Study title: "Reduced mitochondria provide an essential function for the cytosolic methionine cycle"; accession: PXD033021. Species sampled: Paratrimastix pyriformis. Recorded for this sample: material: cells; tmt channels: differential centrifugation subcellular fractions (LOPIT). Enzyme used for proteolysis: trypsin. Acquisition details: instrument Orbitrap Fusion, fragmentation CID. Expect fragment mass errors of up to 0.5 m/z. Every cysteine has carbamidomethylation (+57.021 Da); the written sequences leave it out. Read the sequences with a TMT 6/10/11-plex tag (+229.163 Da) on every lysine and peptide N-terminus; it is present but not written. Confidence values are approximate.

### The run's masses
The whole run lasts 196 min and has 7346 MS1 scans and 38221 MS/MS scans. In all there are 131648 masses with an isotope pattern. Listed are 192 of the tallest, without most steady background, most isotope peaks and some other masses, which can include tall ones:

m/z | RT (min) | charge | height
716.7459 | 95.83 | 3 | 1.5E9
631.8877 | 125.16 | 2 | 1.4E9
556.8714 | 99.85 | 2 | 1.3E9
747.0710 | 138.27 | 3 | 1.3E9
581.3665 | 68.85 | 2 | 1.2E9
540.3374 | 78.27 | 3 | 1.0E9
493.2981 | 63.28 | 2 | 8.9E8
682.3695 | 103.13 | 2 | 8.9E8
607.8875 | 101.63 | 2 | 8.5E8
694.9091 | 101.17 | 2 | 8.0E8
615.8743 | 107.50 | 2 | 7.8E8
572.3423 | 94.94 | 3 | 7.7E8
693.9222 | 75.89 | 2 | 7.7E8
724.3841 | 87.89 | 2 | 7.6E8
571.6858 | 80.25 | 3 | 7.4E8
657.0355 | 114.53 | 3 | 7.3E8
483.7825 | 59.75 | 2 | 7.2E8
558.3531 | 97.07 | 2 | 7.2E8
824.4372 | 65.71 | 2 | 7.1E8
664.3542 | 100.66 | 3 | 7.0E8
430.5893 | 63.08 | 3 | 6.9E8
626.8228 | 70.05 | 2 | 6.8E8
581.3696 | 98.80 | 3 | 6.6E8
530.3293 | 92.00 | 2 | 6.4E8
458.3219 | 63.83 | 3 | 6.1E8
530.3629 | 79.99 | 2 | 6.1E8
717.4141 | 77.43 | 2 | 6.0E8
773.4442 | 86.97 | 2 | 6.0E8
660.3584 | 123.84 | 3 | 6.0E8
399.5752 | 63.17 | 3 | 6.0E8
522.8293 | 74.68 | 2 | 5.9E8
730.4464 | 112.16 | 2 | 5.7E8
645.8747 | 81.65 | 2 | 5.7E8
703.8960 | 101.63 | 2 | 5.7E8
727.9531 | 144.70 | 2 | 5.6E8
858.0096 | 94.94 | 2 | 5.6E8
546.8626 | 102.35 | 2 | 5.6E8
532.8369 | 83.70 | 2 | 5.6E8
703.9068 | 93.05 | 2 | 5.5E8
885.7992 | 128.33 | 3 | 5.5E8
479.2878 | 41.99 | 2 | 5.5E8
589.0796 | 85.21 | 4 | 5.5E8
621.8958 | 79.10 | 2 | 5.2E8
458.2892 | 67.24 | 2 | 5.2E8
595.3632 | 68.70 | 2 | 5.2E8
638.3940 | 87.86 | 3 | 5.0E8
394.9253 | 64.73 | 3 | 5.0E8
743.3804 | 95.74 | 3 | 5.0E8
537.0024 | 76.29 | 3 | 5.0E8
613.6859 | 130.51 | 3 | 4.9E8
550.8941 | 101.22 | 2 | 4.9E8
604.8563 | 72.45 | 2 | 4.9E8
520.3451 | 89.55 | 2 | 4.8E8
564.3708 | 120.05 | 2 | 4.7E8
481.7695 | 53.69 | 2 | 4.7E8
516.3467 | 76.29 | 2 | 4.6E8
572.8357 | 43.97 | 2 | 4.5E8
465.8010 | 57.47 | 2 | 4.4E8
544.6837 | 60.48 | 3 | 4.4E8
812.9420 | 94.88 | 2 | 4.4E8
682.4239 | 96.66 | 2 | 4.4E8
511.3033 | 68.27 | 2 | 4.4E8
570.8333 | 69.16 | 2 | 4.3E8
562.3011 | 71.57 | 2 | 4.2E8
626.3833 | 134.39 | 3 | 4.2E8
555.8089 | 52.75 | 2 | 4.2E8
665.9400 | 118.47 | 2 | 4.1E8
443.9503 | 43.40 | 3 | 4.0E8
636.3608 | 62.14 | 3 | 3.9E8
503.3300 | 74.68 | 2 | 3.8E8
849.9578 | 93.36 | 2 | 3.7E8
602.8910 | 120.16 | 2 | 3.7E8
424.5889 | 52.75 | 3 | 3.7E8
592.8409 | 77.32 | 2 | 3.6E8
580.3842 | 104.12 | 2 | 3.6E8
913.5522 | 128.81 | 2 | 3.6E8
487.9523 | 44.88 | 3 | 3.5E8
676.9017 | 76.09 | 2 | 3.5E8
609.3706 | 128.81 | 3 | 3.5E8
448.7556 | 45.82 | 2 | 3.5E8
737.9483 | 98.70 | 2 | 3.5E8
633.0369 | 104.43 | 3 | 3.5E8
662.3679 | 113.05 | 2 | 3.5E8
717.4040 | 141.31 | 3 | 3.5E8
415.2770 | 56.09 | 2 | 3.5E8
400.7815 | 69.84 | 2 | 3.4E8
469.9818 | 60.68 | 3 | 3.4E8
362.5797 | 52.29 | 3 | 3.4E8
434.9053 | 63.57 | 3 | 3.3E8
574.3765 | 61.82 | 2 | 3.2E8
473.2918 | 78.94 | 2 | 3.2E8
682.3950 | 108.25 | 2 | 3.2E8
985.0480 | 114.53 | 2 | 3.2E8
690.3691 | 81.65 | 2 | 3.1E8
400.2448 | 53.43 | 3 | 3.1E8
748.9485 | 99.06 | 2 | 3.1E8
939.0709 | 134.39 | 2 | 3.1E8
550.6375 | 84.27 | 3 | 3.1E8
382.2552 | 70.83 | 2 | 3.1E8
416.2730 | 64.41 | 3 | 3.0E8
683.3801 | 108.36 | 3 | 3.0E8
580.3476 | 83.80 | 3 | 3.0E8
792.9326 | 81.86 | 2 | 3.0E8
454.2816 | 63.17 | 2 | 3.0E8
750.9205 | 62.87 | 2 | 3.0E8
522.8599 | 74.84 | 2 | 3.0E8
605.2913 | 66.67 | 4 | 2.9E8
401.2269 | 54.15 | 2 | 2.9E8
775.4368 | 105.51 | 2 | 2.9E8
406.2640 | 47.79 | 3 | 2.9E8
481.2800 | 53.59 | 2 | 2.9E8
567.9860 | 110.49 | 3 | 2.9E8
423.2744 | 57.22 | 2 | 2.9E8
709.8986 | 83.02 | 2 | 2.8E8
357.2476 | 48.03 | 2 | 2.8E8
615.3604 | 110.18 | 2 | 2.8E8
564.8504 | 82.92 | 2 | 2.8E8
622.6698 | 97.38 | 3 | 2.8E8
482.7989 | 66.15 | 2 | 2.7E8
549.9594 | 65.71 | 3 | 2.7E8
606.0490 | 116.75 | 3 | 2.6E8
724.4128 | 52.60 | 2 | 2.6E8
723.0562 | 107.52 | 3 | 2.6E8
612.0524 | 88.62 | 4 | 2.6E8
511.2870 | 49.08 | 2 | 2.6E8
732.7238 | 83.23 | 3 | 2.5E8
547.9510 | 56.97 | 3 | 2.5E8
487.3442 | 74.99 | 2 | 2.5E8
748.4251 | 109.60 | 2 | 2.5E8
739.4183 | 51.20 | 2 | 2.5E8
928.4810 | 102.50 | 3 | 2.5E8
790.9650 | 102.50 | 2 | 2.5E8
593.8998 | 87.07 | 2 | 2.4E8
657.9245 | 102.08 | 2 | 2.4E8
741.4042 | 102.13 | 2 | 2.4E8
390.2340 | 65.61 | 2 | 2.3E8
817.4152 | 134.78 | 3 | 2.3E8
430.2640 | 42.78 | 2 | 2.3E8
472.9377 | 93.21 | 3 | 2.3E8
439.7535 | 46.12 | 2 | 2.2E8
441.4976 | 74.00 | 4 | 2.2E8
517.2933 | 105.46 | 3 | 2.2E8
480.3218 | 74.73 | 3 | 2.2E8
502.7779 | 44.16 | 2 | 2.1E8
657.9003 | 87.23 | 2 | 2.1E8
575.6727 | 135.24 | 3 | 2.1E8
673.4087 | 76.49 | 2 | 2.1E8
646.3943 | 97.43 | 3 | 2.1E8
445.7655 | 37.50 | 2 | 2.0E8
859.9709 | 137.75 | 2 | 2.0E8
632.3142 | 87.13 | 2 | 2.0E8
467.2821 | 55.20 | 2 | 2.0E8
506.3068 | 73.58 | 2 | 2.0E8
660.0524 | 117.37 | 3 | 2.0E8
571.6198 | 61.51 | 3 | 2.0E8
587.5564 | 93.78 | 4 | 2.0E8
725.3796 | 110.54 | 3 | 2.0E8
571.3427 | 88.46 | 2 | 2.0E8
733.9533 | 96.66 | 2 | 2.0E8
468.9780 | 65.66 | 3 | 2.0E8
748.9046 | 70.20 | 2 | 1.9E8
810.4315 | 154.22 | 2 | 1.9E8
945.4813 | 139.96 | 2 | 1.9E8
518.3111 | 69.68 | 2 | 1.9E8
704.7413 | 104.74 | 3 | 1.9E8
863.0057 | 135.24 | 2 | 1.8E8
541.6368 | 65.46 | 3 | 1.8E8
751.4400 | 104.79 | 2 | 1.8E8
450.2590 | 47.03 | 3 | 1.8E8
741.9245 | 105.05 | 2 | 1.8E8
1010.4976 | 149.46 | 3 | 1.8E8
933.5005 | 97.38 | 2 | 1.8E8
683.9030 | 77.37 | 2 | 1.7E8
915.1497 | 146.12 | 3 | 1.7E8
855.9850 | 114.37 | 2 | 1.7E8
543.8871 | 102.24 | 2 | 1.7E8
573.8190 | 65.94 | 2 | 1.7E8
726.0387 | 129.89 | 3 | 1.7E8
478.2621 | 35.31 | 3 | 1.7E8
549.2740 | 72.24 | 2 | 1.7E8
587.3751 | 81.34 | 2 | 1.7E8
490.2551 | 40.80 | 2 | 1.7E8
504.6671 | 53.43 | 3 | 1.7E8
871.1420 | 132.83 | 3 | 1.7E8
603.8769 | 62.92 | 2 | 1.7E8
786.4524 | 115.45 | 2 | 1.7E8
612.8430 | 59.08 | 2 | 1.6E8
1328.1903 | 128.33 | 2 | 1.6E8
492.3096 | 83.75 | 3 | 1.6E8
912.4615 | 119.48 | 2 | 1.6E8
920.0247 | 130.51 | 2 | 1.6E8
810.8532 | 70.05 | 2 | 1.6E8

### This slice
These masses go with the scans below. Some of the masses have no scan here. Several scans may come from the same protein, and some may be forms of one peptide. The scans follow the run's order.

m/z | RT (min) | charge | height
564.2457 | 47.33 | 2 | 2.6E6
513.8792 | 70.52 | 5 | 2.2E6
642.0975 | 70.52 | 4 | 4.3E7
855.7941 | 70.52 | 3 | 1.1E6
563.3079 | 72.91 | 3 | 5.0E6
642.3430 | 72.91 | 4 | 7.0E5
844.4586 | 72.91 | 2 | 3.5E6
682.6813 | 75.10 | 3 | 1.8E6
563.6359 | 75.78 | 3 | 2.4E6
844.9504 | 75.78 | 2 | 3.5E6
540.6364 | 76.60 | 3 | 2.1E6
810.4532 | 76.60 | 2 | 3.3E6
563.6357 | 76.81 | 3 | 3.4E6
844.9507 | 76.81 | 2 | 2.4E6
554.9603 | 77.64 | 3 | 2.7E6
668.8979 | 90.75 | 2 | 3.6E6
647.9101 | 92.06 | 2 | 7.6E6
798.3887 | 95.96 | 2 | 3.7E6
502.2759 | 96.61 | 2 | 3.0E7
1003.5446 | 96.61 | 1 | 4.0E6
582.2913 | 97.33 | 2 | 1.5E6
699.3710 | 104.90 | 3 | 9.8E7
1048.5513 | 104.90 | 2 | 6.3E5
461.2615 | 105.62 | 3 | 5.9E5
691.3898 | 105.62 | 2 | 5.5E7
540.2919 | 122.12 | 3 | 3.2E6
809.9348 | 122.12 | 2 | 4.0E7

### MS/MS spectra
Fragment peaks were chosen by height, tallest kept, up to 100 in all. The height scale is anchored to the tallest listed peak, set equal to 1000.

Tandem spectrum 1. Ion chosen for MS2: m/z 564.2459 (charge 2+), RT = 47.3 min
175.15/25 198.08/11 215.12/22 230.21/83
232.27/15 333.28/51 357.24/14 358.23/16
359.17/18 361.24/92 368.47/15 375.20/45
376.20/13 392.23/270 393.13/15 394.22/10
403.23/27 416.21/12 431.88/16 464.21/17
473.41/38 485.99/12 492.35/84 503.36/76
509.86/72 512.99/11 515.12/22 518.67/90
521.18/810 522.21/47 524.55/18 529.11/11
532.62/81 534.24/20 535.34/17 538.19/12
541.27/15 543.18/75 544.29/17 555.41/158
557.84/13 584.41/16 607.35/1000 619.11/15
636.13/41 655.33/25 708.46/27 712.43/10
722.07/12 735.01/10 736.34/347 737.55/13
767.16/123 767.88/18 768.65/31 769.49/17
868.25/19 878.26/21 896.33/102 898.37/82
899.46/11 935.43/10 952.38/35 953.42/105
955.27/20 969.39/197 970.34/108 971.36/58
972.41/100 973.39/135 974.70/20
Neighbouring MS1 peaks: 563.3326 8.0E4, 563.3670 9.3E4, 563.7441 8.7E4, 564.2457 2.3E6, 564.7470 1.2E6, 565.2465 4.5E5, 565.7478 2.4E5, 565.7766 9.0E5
Peaks accounted for: 607.35 (b3); 521.18 (y4); 736.34 (b4); 392.23 (y3); 555.41 (parent-H2O^2); 767.16 (y6); 953.42 (b6); 896.33 (b5); 361.24 (b1); 492.35 (b2); 503.36 (y4-H2O); 333.28 (a1); 522.21 (y4 isotope); 636.13 (y5); 175.15 (y1); 215.12 (y2-NH3); 878.26 (b5-H2O); 393.13 (y3 isotope)
Interpretation: MMDECGR (confidence 99%)
Protein: NAD(P) transhydrogenase, mitochondrial (PAPYR_8461, B0F474)

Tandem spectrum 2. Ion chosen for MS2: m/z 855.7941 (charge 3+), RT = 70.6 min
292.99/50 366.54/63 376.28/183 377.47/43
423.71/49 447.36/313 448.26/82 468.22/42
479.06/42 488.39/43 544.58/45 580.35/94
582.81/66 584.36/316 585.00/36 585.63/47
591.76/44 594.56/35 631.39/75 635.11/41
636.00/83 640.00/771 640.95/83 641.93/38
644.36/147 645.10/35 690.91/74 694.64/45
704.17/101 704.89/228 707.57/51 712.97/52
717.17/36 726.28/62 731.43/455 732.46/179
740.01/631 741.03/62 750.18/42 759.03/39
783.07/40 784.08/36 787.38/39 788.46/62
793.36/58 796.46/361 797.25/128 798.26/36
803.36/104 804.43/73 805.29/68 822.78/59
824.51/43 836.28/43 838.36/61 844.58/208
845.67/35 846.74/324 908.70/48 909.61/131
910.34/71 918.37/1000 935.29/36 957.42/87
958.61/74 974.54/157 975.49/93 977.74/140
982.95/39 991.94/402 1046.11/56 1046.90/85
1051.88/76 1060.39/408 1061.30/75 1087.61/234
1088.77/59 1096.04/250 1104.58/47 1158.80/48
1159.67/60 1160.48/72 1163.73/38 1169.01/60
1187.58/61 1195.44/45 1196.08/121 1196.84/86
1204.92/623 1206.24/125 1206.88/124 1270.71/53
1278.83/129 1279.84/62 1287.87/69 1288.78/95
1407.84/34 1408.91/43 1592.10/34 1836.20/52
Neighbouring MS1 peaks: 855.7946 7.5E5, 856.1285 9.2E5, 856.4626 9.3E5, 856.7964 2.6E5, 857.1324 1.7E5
Peaks accounted for: 918.37 (b12^2); 640.00 (b7^2); 740.01 (b9^2); 731.43 (y4); 1060.39 (b14^2); 991.94 (b13^2); 796.46 (b10^2); 584.36 (y3); 447.36 (y2); 1096.04 (b15^2); 1087.61 (y7); 376.28 (y1); 974.54 (y6); 644.36 (y9^2); 1278.83 (b7); 704.17 (b8^2); 975.49 (y6 isotope); 957.42 (y6-NH3); 448.26 (y2 isotope); 1279.84 (b7 isotope); 1088.77 (y7 isotope); 1270.71 (y9-NH3); 423.71 (y5^2); 1158.80 (y8); 377.47 (y1 isotope); 759.03 (y11^2); 1163.73 (b6); 1407.84 (b8)
Interpretation: YKGQNNDEALQDFHAK (confidence 99%)
Protein: Sterol 4-C-methyltransferase strm-1 (PAPYR_9081, A0ABQ8UBX8)

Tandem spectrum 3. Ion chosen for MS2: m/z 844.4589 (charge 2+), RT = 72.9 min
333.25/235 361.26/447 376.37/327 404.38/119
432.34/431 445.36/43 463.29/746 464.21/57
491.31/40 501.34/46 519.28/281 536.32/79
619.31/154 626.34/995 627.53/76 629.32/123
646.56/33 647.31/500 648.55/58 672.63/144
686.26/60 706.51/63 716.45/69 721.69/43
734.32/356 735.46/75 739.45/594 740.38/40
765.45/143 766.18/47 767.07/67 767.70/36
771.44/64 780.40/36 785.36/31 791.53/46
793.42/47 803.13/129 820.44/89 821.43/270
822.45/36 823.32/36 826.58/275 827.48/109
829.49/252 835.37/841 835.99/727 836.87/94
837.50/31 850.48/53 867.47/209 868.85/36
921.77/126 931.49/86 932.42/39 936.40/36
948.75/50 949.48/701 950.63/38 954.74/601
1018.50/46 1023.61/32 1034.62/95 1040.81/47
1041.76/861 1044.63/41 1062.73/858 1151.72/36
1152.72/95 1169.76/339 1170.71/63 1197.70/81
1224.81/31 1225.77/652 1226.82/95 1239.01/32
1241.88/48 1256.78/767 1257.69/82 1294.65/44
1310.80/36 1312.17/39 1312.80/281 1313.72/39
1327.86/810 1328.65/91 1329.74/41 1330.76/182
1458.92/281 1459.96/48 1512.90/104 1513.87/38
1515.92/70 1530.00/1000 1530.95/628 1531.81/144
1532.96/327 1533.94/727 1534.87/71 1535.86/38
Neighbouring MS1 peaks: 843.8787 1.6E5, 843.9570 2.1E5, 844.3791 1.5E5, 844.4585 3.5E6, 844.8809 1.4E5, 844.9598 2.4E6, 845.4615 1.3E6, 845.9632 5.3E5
Peaks accounted for: 626.34 (y3); 1041.76 (y7); 1062.73 (b8); 835.37 (parent-H2O^2); 1327.86 (y10); 1256.78 (y9); 463.29 (y2); 949.48 (b7); 1225.77 (b9); 954.74 (y6); 739.45 (y4); 647.31 (b4); 361.26 (b1); 432.34 (b2); 734.32 (b5); 1169.76 (y8); 376.37 (y1); 1312.80 (b10); 519.28 (b3); 821.43 (b6); 333.25 (a1); 867.47 (y5); 619.31 (a4); 629.32 (b4-H2O); 404.38 (a2); 1226.82 (b9 isotope); 1034.62 (a8); 1152.72 (y8-NH3); 931.49 (b7-H2O); 1257.69 (y9 isotope); 1197.70 (a9); 627.53 (y3 isotope); 735.46 (b5 isotope); 716.45 (b5-H2O); 706.51 (a5); 1170.71 (y8 isotope); 464.21 (y2 isotope); 850.48 (y5-NH3); 501.34 (b3-H2O); 1294.65 (b10-H2O); 445.36 (y2-H2O); 1044.63 (b8-H2O); 740.38 (y4 isotope); 491.31 (a3); 1313.72 (b10 isotope); 950.63 (b7 isotope); 1310.80 (y10-NH3); 1151.72 (y8-H2O); 822.45 (b6 isotope); 1023.61 (y7-H2O)
Interpretation: MASQSSQLYSK (confidence 99%)
Protein: NAD(P) transhydrogenase, mitochondrial (PAPYR_8461, B0F474)

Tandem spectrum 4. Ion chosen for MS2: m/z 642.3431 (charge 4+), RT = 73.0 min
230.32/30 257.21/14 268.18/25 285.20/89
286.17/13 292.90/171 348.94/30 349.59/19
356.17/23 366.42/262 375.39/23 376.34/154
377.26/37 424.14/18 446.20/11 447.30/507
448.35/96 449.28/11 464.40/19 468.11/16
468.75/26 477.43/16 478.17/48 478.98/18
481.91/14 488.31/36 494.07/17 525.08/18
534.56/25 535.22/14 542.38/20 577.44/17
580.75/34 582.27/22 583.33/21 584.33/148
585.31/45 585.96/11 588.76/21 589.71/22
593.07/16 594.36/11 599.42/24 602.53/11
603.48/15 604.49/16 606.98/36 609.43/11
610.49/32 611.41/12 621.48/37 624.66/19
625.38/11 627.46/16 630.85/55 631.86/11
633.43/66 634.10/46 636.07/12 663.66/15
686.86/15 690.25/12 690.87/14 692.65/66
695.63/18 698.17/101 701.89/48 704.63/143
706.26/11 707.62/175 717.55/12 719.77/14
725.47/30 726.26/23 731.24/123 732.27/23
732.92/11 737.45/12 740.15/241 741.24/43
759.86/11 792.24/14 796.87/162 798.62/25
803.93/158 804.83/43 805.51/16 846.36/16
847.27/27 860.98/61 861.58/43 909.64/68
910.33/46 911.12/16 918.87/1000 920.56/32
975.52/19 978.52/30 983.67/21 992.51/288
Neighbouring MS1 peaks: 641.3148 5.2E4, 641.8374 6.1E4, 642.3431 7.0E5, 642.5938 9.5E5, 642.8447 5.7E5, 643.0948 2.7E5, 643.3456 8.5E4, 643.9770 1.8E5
Relative to scan 2, this peptide measures about 0.98 Da heavier. Recurring here: scan 2's b8^2, b9^2, b10^2, b12^2, y1, y2 and y3.
Peaks accounted for: 918.87 (b12^2); 447.30 (y2); 366.42 (y4^2); 740.15 (b9^2); 707.62 (b14^3); 292.90 (y3^2); 796.87 (b10^2); 376.34 (y1); 584.33 (y3); 704.63 (b8^2); 448.35 (y2 isotope); 860.98 (b11^2); 585.31 (y3 isotope); 377.26 (y1 isotope)
Interpretation: YKGQNNDEALQ[Deamidated]DFHAK (confidence 70%) or YKGQNN[Deamidated]DEALQDFHAK (confidence 15%) or YKGQ[Deamidated]NNDEALQDFHAK (confidence 5%)
Protein: Sterol 4-C-methyltransferase strm-1 (PAPYR_9081, A0ABQ8UBX8)

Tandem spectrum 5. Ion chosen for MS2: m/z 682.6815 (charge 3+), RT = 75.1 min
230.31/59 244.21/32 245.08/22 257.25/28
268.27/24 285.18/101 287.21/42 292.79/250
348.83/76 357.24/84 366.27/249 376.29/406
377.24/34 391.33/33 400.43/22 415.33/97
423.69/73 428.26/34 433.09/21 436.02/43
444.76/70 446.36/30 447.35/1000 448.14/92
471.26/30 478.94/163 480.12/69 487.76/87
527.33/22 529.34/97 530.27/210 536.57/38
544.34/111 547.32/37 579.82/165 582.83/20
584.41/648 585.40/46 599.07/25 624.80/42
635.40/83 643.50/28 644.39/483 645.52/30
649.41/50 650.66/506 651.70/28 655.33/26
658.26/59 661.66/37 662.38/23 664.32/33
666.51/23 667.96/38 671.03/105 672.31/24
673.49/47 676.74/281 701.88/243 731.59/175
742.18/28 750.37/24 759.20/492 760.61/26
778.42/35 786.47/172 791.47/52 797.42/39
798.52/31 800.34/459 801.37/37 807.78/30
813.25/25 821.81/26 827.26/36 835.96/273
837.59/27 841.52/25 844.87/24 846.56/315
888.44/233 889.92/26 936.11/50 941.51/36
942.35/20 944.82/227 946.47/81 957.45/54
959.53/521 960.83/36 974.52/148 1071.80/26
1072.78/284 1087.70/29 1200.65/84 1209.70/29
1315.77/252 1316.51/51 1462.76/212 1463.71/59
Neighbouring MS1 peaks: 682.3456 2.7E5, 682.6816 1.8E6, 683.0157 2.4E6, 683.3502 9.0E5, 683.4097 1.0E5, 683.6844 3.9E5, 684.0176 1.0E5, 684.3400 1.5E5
Relative to scan 2, the neutral mass is about 519.34 Da lighter. Shared peaks include that scan's y1, y2, y3, y4, y6, y7 and y11^2. Moved by the same mass, divided by the ion's charge: scan 2's b8 to 888.44 (b6 here), b14^2 to 800.34 (b12^2 here), b15^2 to 835.96 (b13^2 here).
Peaks accounted for: 447.35 (y2); 584.41 (y3); 959.53 (b7); 759.20 (y11^2); 644.39 (b4 or y9^2); 800.34 (b12^2); 376.29 (y1); 846.56 (y5); 676.74 (parent-H2O^3); 835.96 (b13^2); 1315.77 (b10); 292.79 (y3^2); 366.27 (y4^2); 701.88 (y10^2); 888.44 (b6); 1462.76 (b11); 731.59 (y4); 579.82 (y8^2); 974.52 (y6); 544.34 (y7^2); 415.33 (b2); 529.34 (b3); 487.76 (y6^2); 1200.65 (b9); 635.40 (y9-H2O^2); 1463.71 (b11 isotope); 585.40 (y3 isotope); 287.21 (b1); 941.51 (b7-H2O); 377.24 (y1 isotope); 1087.70 (y7); 942.35 (b7-H2O isotope)
Interpretation: GQNN[Deamidated]DEALQDFHAK (confidence 65%) or GQN[Deamidated]NDEALQDFHAK (confidence 25%)
Protein: Sterol 4-C-methyltransferase strm-1 (PAPYR_9081, A0ABQ8UBX8)

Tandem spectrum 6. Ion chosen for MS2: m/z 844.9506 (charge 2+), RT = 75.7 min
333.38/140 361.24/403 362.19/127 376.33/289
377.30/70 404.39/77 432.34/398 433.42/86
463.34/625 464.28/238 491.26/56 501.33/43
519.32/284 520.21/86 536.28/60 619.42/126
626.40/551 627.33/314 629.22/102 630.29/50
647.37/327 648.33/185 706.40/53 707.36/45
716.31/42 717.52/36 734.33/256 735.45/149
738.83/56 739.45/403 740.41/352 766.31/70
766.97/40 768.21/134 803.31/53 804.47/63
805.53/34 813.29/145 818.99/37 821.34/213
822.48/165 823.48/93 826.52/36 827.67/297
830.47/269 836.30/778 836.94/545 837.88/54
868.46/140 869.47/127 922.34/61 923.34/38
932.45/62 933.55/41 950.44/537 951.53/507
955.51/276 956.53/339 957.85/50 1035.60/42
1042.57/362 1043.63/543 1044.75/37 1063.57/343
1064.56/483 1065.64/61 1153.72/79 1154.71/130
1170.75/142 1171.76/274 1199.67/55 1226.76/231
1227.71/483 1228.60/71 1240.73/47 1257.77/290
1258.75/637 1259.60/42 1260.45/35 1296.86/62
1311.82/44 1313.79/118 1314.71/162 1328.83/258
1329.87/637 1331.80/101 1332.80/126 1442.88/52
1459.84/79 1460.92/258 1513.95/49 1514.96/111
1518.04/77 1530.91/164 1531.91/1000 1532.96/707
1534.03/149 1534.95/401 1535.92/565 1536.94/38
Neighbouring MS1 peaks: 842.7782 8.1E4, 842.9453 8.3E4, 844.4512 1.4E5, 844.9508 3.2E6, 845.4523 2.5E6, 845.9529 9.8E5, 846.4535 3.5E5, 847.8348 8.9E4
Compared with scan 3, the neutral mass is about 0.98 Da heavier. The peaks in common include scan 3's b3, b4, b5, b6, y1, y2, y3 and y4.
Peaks accounted for: 836.30 (parent-H2O^2); 463.34 (y2); 626.40 (y3); 950.44 (b7); 739.45 (y4); 361.24 (b1); 432.34 (b2); 1042.57 (y7); 1063.57 (b8); 647.37 (b4); 1257.77 (y9); 376.33 (y1); 519.32 (b3); 955.51 (y6); 1328.83 (y10); 734.33 (b5); 464.28 (y2 isotope); 1226.76 (b9); 821.34 (b6); 735.45 (b5 isotope); 1170.75 (y8); 868.46 (y5); 333.38 (a1); 362.19 (b1 isotope); 619.42 (a4); 1313.79 (b10); 629.22 (b4-H2O or y9^2); 433.42 (b2 isotope); 520.21 (b3 isotope); 404.39 (a2); 377.30 (y1 isotope); 804.47 (b6-NH3); 932.45 (b7-H2O); 491.26 (a3); 706.40 (a5); 1240.73 (y9-NH3); 501.33 (b3-H2O); 1035.60 (a8); 716.31 (b5-H2O); 805.53 (b6-NH3 isotope)
Interpretation: MASQSSQ[Deamidated]LYSK (confidence 99%)
Protein: NAD(P) transhydrogenase, mitochondrial (PAPYR_8461, B0F474)

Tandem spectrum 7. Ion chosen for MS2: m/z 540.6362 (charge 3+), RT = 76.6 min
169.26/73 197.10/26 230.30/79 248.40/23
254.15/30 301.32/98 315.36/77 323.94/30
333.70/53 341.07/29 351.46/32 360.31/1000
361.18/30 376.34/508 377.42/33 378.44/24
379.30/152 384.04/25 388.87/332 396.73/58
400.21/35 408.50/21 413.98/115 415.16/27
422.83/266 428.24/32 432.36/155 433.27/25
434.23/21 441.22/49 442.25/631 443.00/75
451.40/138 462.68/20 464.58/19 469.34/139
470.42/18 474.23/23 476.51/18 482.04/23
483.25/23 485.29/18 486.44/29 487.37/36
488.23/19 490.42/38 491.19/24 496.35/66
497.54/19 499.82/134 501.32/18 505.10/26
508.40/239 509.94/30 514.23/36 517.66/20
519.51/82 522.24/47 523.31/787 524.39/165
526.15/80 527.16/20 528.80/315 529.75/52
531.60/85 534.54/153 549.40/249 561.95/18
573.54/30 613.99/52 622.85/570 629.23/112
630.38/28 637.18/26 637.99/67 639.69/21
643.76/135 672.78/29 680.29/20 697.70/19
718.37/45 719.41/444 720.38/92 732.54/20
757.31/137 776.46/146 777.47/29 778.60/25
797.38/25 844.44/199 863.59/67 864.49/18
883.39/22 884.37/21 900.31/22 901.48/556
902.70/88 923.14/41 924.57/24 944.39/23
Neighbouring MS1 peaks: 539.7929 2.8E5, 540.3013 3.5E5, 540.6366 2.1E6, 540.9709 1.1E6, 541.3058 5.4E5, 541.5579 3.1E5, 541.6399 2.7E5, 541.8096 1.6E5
Peaks accounted for: 360.31 (y4^2); 523.31 (y2); 442.25 (b7-H2O^2); 622.85 (b10^2); 901.48 (b7); 376.34 (y1); 719.41 (y4); 388.87 (y5^2); 422.83 (b6^2); 549.40 (b9^2); 844.44 (b6); 524.39 (y2 isotope); 432.36 (y6^2); 379.30 (b5^2); 776.46 (y5); 469.34 (b3); 451.40 (b7^2); 757.31 (b5); 499.82 (b8^2); 413.98 (b6-H2O^2); 629.23 (b4); 301.32 (b1); 720.38 (y4 isotope); 863.59 (y6); 496.35 (y7^2); 377.42 (y1 isotope); 777.47 (y5 isotope); 630.38 (b4 isotope); 864.49 (y6 isotope); 470.42 (b3 isotope)
Interpretation: APACQSGPVFK (confidence 99%)
Protein: NAD(P) transhydrogenase, mitochondrial (PAPYR_8461, B0F474)

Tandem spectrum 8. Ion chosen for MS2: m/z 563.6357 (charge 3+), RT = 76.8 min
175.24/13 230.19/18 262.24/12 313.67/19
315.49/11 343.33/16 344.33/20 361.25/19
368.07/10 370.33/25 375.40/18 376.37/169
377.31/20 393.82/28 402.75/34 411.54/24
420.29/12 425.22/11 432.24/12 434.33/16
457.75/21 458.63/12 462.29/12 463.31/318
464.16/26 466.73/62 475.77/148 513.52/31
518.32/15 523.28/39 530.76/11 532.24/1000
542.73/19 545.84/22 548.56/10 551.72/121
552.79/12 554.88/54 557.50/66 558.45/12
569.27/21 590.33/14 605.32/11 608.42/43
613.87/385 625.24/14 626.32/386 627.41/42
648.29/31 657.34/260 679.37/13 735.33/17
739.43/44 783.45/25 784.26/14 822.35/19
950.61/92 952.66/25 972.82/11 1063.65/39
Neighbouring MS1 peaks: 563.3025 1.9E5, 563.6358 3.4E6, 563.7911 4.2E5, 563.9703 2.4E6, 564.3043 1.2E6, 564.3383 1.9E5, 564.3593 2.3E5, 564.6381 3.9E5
The same neutral mass as scan 6, in a different charge state. A modification may sit on another residue here, which would move the fragments between the two sites. Recurring here: scan 6's b7, b8, y1, y2, y3 and y4.
Peaks accounted for: 532.24 (b8^2); 626.32 (y3); 613.87 (b9^2); 463.31 (y2); 657.34 (b10^2); 376.37 (y1); 475.77 (b7^2); 950.61 (b7); 466.73 (b7-H2O^2); 739.43 (y4); 608.42 (y3-H2O); 627.41 (y3 isotope); 1063.65 (b8); 523.28 (b8-H2O^2); 402.75 (b6-H2O^2); 648.29 (b4); 464.16 (y2 isotope); 370.33 (y4^2); 377.31 (y1 isotope)
Interpretation: MASQ[Deamidated]SSQLYSK (confidence 95%)
Protein: NAD(P) transhydrogenase, mitochondrial (PAPYR_8461, B0F474)

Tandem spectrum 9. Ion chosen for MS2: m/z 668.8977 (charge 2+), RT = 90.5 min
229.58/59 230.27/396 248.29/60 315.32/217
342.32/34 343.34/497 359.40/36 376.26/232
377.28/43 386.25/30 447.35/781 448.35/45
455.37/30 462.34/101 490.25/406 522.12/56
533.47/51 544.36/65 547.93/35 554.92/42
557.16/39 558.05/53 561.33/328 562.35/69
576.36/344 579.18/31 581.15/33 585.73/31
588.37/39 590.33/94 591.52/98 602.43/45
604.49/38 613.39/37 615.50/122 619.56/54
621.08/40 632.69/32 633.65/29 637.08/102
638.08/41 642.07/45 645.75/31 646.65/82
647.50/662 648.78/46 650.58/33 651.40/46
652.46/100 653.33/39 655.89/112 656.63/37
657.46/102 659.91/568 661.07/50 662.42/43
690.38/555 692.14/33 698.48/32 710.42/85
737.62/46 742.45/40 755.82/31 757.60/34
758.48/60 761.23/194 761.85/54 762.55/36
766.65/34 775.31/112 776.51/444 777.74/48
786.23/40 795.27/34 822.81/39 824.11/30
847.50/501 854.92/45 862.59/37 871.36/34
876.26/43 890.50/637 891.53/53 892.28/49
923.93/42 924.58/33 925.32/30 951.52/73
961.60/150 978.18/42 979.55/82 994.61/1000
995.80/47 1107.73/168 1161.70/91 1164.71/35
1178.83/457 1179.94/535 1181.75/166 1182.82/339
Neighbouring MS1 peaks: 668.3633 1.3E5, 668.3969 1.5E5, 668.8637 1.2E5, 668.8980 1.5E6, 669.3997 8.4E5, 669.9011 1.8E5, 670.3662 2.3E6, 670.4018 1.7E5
Peaks accounted for: 994.61 (y7); 447.35 (y2); 647.50 (y4); 890.50 (b6); 659.91 (parent-H2O^2); 690.38 (b4); 847.50 (y6); 343.34 (b1); 776.51 (y5); 490.25 (b2); 576.36 (y3); 561.33 (b3); 376.26 (y1); 315.32 (a1); 961.60 (b7); 462.34 (a2); 562.35 (b3 isotope); 758.48 (y5-H2O); 891.53 (b6 isotope); 533.47 (a3); 995.80 (y7 isotope); 448.35 (y2 isotope); 662.42 (a4); 377.28 (y1 isotope)
Interpretation: LFAEAQ[Deamidated]AK (confidence 99%)
Protein: Sterol 4-C-methyltransferase strm-1 (PAPYR_9081, A0ABQ8UBX8)

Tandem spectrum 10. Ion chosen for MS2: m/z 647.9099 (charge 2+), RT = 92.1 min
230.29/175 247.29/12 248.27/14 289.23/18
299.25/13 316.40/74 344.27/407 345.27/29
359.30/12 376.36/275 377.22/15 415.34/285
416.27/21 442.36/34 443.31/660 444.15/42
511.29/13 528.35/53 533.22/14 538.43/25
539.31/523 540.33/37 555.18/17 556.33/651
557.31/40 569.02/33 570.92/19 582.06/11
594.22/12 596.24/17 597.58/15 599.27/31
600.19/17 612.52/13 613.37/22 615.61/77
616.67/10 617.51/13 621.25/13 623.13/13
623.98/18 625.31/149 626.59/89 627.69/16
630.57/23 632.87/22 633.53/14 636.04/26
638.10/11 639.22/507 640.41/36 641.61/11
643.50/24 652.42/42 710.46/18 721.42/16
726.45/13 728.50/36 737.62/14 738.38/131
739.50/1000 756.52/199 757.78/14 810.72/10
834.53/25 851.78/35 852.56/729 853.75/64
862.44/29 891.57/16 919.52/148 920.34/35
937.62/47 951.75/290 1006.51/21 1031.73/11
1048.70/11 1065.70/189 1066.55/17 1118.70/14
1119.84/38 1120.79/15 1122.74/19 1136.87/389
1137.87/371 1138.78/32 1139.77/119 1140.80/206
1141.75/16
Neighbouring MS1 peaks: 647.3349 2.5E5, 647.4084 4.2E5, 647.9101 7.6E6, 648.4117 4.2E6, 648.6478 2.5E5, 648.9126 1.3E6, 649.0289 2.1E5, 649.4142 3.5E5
Peaks accounted for: 739.50 (y4); 852.56 (y5); 443.31 (b2); 556.33 (b3); 539.31 (y2); 639.22 (parent-H2O^2); 344.27 (b1); 951.75 (y6); 415.34 (a2); 376.36 (y1); 756.52 (b5); 625.31 (b4-H2O); 919.52 (b6); 738.38 (b5-H2O); 853.75 (y5 isotope); 528.35 (a3); 652.42 (y3); 444.15 (b2 isotope); 557.31 (b3 isotope); 540.33 (y2 isotope); 728.50 (a5); 920.34 (b6 isotope); 834.53 (y5-H2O); 538.43 (b3-H2O); 643.50 (b4); 377.22 (y1 isotope)
Interpretation: NVISIYK (confidence 99%)
Protein: Sterol 4-C-methyltransferase strm-1 (PAPYR_9081, A0ABQ8UBX8)

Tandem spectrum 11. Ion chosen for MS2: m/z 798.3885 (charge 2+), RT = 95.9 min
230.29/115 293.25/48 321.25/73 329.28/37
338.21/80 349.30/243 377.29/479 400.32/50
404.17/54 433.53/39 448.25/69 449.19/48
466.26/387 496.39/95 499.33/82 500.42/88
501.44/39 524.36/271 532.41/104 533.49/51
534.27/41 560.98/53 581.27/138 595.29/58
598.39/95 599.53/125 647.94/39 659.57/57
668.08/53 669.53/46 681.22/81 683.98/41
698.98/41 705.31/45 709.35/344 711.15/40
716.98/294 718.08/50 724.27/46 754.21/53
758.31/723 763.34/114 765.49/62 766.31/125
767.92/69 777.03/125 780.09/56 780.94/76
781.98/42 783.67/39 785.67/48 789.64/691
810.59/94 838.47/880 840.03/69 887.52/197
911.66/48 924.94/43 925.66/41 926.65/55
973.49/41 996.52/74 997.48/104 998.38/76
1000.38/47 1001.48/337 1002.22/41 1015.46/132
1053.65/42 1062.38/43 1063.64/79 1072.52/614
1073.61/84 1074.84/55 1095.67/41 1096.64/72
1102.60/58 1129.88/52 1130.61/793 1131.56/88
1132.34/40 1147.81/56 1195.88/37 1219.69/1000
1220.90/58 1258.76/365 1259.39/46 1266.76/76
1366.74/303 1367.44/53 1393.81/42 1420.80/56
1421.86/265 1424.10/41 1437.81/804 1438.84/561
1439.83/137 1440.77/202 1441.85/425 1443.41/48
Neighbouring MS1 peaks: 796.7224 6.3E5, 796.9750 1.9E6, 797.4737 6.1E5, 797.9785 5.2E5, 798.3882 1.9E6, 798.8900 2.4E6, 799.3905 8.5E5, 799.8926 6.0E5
Peaks accounted for: 1219.69 (y9); 838.47 (b5); 1130.61 (b7); 758.31 (y5); 789.64 (parent-H2O^2); 1072.52 (y8); 377.29 (b1); 466.26 (y3); 1258.76 (b8); 709.35 (b4); 1001.48 (b6); 524.36 (b2); 1421.86 (b9); 349.30 (a1); 887.52 (y6); 581.27 (b3); 1015.46 (y7); 997.48 (y7-H2O); 496.39 (a2); 1131.56 (b7 isotope); 1073.61 (y8 isotope); 499.33 (y7-H2O^2); 338.21 (y2); 321.25 (y2-NH3); 448.25 (y3-H2O); 595.29 (y4); 1102.60 (a7); 973.49 (a6)
Interpretation: FFGQEYEQYR (confidence 99%)
Protein: Protein-S-isoprenylcysteine O-methyltransferase (PAPYR_3838, A0ABQ8ULQ5)

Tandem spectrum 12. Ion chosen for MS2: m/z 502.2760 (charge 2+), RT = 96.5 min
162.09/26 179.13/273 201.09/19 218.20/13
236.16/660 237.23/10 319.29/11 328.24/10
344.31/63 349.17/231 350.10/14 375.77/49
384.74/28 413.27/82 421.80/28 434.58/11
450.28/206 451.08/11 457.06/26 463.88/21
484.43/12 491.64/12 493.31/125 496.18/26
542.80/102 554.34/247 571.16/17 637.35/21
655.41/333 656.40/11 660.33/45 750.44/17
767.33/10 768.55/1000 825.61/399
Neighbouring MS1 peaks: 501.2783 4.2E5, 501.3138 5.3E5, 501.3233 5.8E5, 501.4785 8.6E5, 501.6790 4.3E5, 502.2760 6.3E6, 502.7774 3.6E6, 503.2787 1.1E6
Peaks accounted for: 768.55 (b5); 236.16 (y2); 825.61 (b6); 655.41 (b4); 179.13 (y1); 554.34 (b3); 349.17 (y3); 450.28 (y4); 493.31 (parent-H2O^2); 413.27 (a2); 344.31 (b1); 660.33 (y6); 162.09 (y1-NH3); 637.35 (b4-H2O); 350.10 (y3 isotope); 656.40 (b4 isotope)
Interpretation: NPITIGC (confidence 99%)
Protein: NAD(P) transhydrogenase, mitochondrial (PAPYR_8461, B0F474)

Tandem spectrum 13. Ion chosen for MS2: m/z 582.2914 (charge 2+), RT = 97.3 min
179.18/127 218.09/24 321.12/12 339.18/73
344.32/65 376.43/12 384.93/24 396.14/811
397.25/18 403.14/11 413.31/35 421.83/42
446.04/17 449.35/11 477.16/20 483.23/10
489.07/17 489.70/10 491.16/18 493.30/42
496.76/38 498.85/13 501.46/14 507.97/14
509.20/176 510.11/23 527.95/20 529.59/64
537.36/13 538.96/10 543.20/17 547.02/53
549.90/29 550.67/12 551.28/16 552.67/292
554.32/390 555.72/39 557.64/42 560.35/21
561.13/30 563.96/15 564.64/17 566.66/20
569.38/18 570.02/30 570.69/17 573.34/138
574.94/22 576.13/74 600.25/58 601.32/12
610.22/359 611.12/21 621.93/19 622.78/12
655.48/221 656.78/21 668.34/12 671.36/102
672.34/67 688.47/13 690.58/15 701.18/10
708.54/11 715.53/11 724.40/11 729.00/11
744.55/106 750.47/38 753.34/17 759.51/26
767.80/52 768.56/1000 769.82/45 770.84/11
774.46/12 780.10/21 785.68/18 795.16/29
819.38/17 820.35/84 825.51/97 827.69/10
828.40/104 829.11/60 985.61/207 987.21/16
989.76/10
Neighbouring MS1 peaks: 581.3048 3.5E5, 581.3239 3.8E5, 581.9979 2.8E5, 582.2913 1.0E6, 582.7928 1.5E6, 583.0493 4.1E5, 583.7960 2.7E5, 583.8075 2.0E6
Relative to scan 12, this peptide measures about 160.03 Da heavier. Recurring here: that scan's b1, b3, b4, b5, b6 and y1. Shifted by that mass: that scan's y2 to 396.14 (y3 here), y3 to 509.20 (y4 here), y4 to 610.22 (y5 here), y6 to 820.35 (y7 here).
Peaks accounted for: 768.56 (b5); 396.14 (y3); 554.32 (b3); 610.22 (y5); 655.48 (b4); 985.61 (b7); 509.20 (y4); 573.34 (parent-H2O^2); 179.18 (y1); 825.51 (b6); 820.35 (y7); 339.18 (y2); 344.32 (b1); 750.47 (b5-H2O); 413.31 (a2); 510.11 (y4 isotope); 611.12 (y5 isotope); 397.25 (y3 isotope)
Interpretation: NPITIGCC (confidence 99%)
Protein: NAD(P) transhydrogenase, mitochondrial (PAPYR_8461, B0F474)

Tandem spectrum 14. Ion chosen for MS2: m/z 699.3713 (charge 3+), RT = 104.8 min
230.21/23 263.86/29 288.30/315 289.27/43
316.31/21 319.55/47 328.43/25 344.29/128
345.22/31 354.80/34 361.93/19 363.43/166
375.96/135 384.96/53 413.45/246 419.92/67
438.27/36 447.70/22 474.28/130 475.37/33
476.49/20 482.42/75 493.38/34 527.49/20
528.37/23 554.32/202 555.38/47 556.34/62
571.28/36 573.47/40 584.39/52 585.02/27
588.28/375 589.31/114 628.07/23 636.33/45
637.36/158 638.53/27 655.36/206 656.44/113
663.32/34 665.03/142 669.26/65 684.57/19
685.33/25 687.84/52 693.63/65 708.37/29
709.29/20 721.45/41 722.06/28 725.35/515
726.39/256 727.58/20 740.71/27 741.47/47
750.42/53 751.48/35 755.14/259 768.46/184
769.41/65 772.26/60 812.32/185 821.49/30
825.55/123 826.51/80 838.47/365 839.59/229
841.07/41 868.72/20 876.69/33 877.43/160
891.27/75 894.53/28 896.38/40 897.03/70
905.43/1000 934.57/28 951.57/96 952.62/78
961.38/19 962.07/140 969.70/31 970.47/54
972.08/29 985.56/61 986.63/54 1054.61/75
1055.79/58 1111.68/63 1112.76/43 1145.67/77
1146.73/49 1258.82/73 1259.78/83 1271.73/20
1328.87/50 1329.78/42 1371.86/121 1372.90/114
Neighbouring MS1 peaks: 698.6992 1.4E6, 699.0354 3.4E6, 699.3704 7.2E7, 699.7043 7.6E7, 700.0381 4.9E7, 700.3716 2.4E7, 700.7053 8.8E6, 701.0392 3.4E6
Relative to scan 13, this peptide measures about 932.52 Da heavier. Shared peaks include that scan's b1, b3, b4, b5, b6 and b7. Moved by the same mass: scan 13's y1 to 1111.68 (y9 here), y2 to 1271.73 (y10 here).
Peaks accounted for: 905.43 (b14^2); 725.35 (y6); 588.28 (y5); 838.47 (y7); 288.30 (y2); 755.14 (b11^2); 726.39 (y6 isotope); 413.45 (b6^2); 839.59 (y7 isotope); 655.36 (b4); 554.32 (b3); 812.32 (b12^2); 768.46 (b5); 363.43 (y6^2); 877.43 (y15^2); 637.36 (b4-H2O); 665.03 (y11^2); 474.28 (y4); 344.29 (b1); 825.55 (b6); 1371.86 (b10); 1372.90 (b10 isotope); 589.31 (y5 isotope); 656.44 (b4 isotope); 951.57 (y8); 826.51 (b6 isotope); 1145.67 (b8); 769.41 (b5 isotope); 1111.68 (y9); 556.34 (y9^2); 985.56 (b7); 1146.73 (b8 isotope); 555.38 (b3 isotope); 636.33 (y10^2); 1112.76 (y9 isotope); 721.45 (y12^2); 571.28 (y5-NH3); 475.37 (y4 isotope); 821.49 (y7-NH3); 708.37 (y6-NH3); 638.53 (b4-H2O isotope); 316.31 (a1); 1271.73 (y10)
Interpretation: NPITIGCCIIHNGELR (confidence 99%)
Protein: NAD(P) transhydrogenase, mitochondrial (PAPYR_8461, B0F474)

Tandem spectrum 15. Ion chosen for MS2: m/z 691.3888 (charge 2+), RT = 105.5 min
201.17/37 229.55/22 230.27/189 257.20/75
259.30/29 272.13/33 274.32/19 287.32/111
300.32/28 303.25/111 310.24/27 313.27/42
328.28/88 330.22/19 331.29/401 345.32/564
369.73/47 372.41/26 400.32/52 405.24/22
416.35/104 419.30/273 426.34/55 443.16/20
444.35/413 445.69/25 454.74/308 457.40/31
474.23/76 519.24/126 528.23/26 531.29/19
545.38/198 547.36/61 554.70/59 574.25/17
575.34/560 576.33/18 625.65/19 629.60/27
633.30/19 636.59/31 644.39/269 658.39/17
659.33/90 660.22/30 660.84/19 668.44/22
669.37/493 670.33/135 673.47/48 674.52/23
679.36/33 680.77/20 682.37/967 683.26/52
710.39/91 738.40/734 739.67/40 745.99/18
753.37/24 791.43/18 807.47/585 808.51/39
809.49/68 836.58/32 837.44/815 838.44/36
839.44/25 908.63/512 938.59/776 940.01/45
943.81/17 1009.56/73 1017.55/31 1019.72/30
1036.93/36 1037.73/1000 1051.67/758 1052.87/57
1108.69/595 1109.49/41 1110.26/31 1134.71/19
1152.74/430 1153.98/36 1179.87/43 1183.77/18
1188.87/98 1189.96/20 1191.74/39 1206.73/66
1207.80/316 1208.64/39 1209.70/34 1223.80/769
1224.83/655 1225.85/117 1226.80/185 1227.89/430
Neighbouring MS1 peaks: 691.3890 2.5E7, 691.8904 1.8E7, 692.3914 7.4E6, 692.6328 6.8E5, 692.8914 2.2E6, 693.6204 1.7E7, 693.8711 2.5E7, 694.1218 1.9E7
Peaks accounted for: 1037.73 (b7); 682.37 (parent-H2O^2); 837.44 (b5); 938.59 (y8); 1051.67 (y9); 738.40 (b4); 1108.69 (b8); 807.47 (y7); 345.32 (y3); 575.34 (b3); 908.63 (b6); 444.35 (b2); 331.29 (b1); 1207.80 (b9); 644.39 (y6); 545.38 (y5); 303.25 (a1); 416.35 (a2); 710.39 (a4); 328.28 (y3-NH3); 474.23 (y4); 257.20 (y2-NH3); 547.36 (a3); 426.34 (b2-H2O); 1109.49 (b8 isotope); 808.51 (y7 isotope); 1208.64 (b9 isotope); 838.44 (b5 isotope); 457.40 (y4-NH3); 274.32 (y2); 576.33 (b3 isotope)
Interpretation: TLMYVAEAVR (confidence 99%)
Protein: Sterol 4-C-methyltransferase strm-1 (PAPYR_9081, A0ABQ8UBX8)

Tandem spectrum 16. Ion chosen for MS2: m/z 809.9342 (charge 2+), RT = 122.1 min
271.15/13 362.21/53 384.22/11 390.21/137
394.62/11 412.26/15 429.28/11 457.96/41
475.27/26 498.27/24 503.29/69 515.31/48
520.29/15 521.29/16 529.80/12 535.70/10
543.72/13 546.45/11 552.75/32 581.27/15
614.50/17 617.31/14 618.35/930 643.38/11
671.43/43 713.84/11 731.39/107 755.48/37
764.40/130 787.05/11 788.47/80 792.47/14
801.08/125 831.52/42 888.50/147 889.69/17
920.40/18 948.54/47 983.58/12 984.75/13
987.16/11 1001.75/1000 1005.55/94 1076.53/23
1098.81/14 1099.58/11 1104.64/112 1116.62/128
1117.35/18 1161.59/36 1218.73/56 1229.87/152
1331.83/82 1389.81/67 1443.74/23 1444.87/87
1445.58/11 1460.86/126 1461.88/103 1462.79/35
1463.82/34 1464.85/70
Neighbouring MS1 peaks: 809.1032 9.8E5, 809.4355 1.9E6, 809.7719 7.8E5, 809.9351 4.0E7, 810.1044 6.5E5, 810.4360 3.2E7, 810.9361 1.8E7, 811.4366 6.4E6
Peaks accounted for: 1001.75 (y10); 618.35 (b3); 1229.87 (y12); 888.50 (y9); 390.21 (b1); 1116.62 (y11); 801.08 (parent-H2O^2); 1104.64 (b8); 731.39 (b4); 1005.55 (b7); 1444.87 (b12); 1331.83 (b11); 788.47 (b5); 503.29 (b2); 1218.73 (b10); 362.21 (a1); 515.31 (y5); 948.54 (b6); 671.43 (y7); 831.52 (y8); 1161.59 (b9); 475.27 (a2); 498.27 (y5-NH3); 1076.53 (a8); 889.69 (y9 isotope)
Interpretation: CLDLGCGVGGLLR (confidence 99%)
Protein: Sterol 4-C-methyltransferase strm-1 (PAPYR_9081, A0ABQ8UBX8)

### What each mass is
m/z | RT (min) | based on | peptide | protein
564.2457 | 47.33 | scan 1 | MMDECGR | NAD(P) transhydrogenase, mitochondrial (B0F474)
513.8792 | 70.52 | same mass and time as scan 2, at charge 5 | YKGQNNDEALQDFHAK | Sterol 4-C-methyltransferase strm-1 (A0ABQ8UBX8)
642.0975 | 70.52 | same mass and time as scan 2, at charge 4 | YKGQNNDEALQDFHAK | Sterol 4-C-methyltransferase strm-1 (A0ABQ8UBX8)
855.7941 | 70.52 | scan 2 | YKGQNNDEALQDFHAK | Sterol 4-C-methyltransferase strm-1 (A0ABQ8UBX8)
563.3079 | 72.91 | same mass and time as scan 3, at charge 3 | MASQSSQLYSK | NAD(P) transhydrogenase, mitochondrial (B0F474)
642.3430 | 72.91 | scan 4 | YKGQNNDEALQ[Deamidated]DFHAK (site uncertain) | Sterol 4-C-methyltransferase strm-1 (A0ABQ8UBX8)
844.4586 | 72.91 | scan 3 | MASQSSQLYSK | NAD(P) transhydrogenase, mitochondrial (B0F474)
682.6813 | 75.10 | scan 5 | GQNN[Deamidated]DEALQDFHAK (site uncertain) | Sterol 4-C-methyltransferase strm-1 (A0ABQ8UBX8)
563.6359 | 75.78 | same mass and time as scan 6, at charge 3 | MASQSSQ[Deamidated]LYSK | NAD(P) transhydrogenase, mitochondrial (B0F474)
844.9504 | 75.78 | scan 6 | MASQSSQ[Deamidated]LYSK | NAD(P) transhydrogenase, mitochondrial (B0F474)
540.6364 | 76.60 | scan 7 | APACQSGPVFK | NAD(P) transhydrogenase, mitochondrial (B0F474)
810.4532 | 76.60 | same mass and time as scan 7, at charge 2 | APACQSGPVFK | NAD(P) transhydrogenase, mitochondrial (B0F474)
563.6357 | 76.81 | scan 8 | MASQ[Deamidated]SSQLYSK | NAD(P) transhydrogenase, mitochondrial (B0F474)
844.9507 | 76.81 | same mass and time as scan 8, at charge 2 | MASQ[Deamidated]SSQLYSK | NAD(P) transhydrogenase, mitochondrial (B0F474)
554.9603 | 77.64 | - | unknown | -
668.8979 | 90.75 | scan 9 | LFAEAQ[Deamidated]AK | Sterol 4-C-methyltransferase strm-1 (A0ABQ8UBX8)
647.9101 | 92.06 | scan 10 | NVISIYK | Sterol 4-C-methyltransferase strm-1 (A0ABQ8UBX8)
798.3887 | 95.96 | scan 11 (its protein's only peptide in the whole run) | FFGQEYEQYR | Protein-S-isoprenylcysteine O-methyltransferase (A0ABQ8ULQ5) (rests on one peptide)
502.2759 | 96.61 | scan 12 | NPITIGC | NAD(P) transhydrogenase, mitochondrial (B0F474)
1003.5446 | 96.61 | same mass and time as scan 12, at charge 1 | NPITIGC | NAD(P) transhydrogenase, mitochondrial (B0F474)
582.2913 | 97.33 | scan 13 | NPITIGCC | NAD(P) transhydrogenase, mitochondrial (B0F474)
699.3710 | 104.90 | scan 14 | NPITIGCCIIHNGELR | NAD(P) transhydrogenase, mitochondrial (B0F474)
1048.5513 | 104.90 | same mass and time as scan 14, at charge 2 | NPITIGCCIIHNGELR | NAD(P) transhydrogenase, mitochondrial (B0F474)
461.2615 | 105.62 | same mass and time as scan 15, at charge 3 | TLMYVAEAVR | Sterol 4-C-methyltransferase strm-1 (A0ABQ8UBX8)
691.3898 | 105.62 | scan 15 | TLMYVAEAVR | Sterol 4-C-methyltransferase strm-1 (A0ABQ8UBX8)
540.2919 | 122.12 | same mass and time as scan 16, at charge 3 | CLDLGCGVGGLLR | Sterol 4-C-methyltransferase strm-1 (A0ABQ8UBX8)
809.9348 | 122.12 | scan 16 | CLDLGCGVGGLLR | Sterol 4-C-methyltransferase strm-1 (A0ABQ8UBX8)

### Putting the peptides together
- Scans 1, 3, 6, 7, 8, 12, 13 and 14: 6 peptides of NAD(P) transhydrogenase, mitochondrial (PAPYR_8461, B0F474). These scans cover residues 860-870, 875-881, 892-907 and 1017-1027 of its 1151 residues.
- Scans 2, 4, 5, 9, 10, 15 and 16: 6 peptides of Sterol 4-C-methyltransferase strm-1 (PAPYR_9081, A0ABQ8UBX8). These scans cover residues 50-57, 91-106, 119-131, 303-312 and 329-335 of its 359 residues.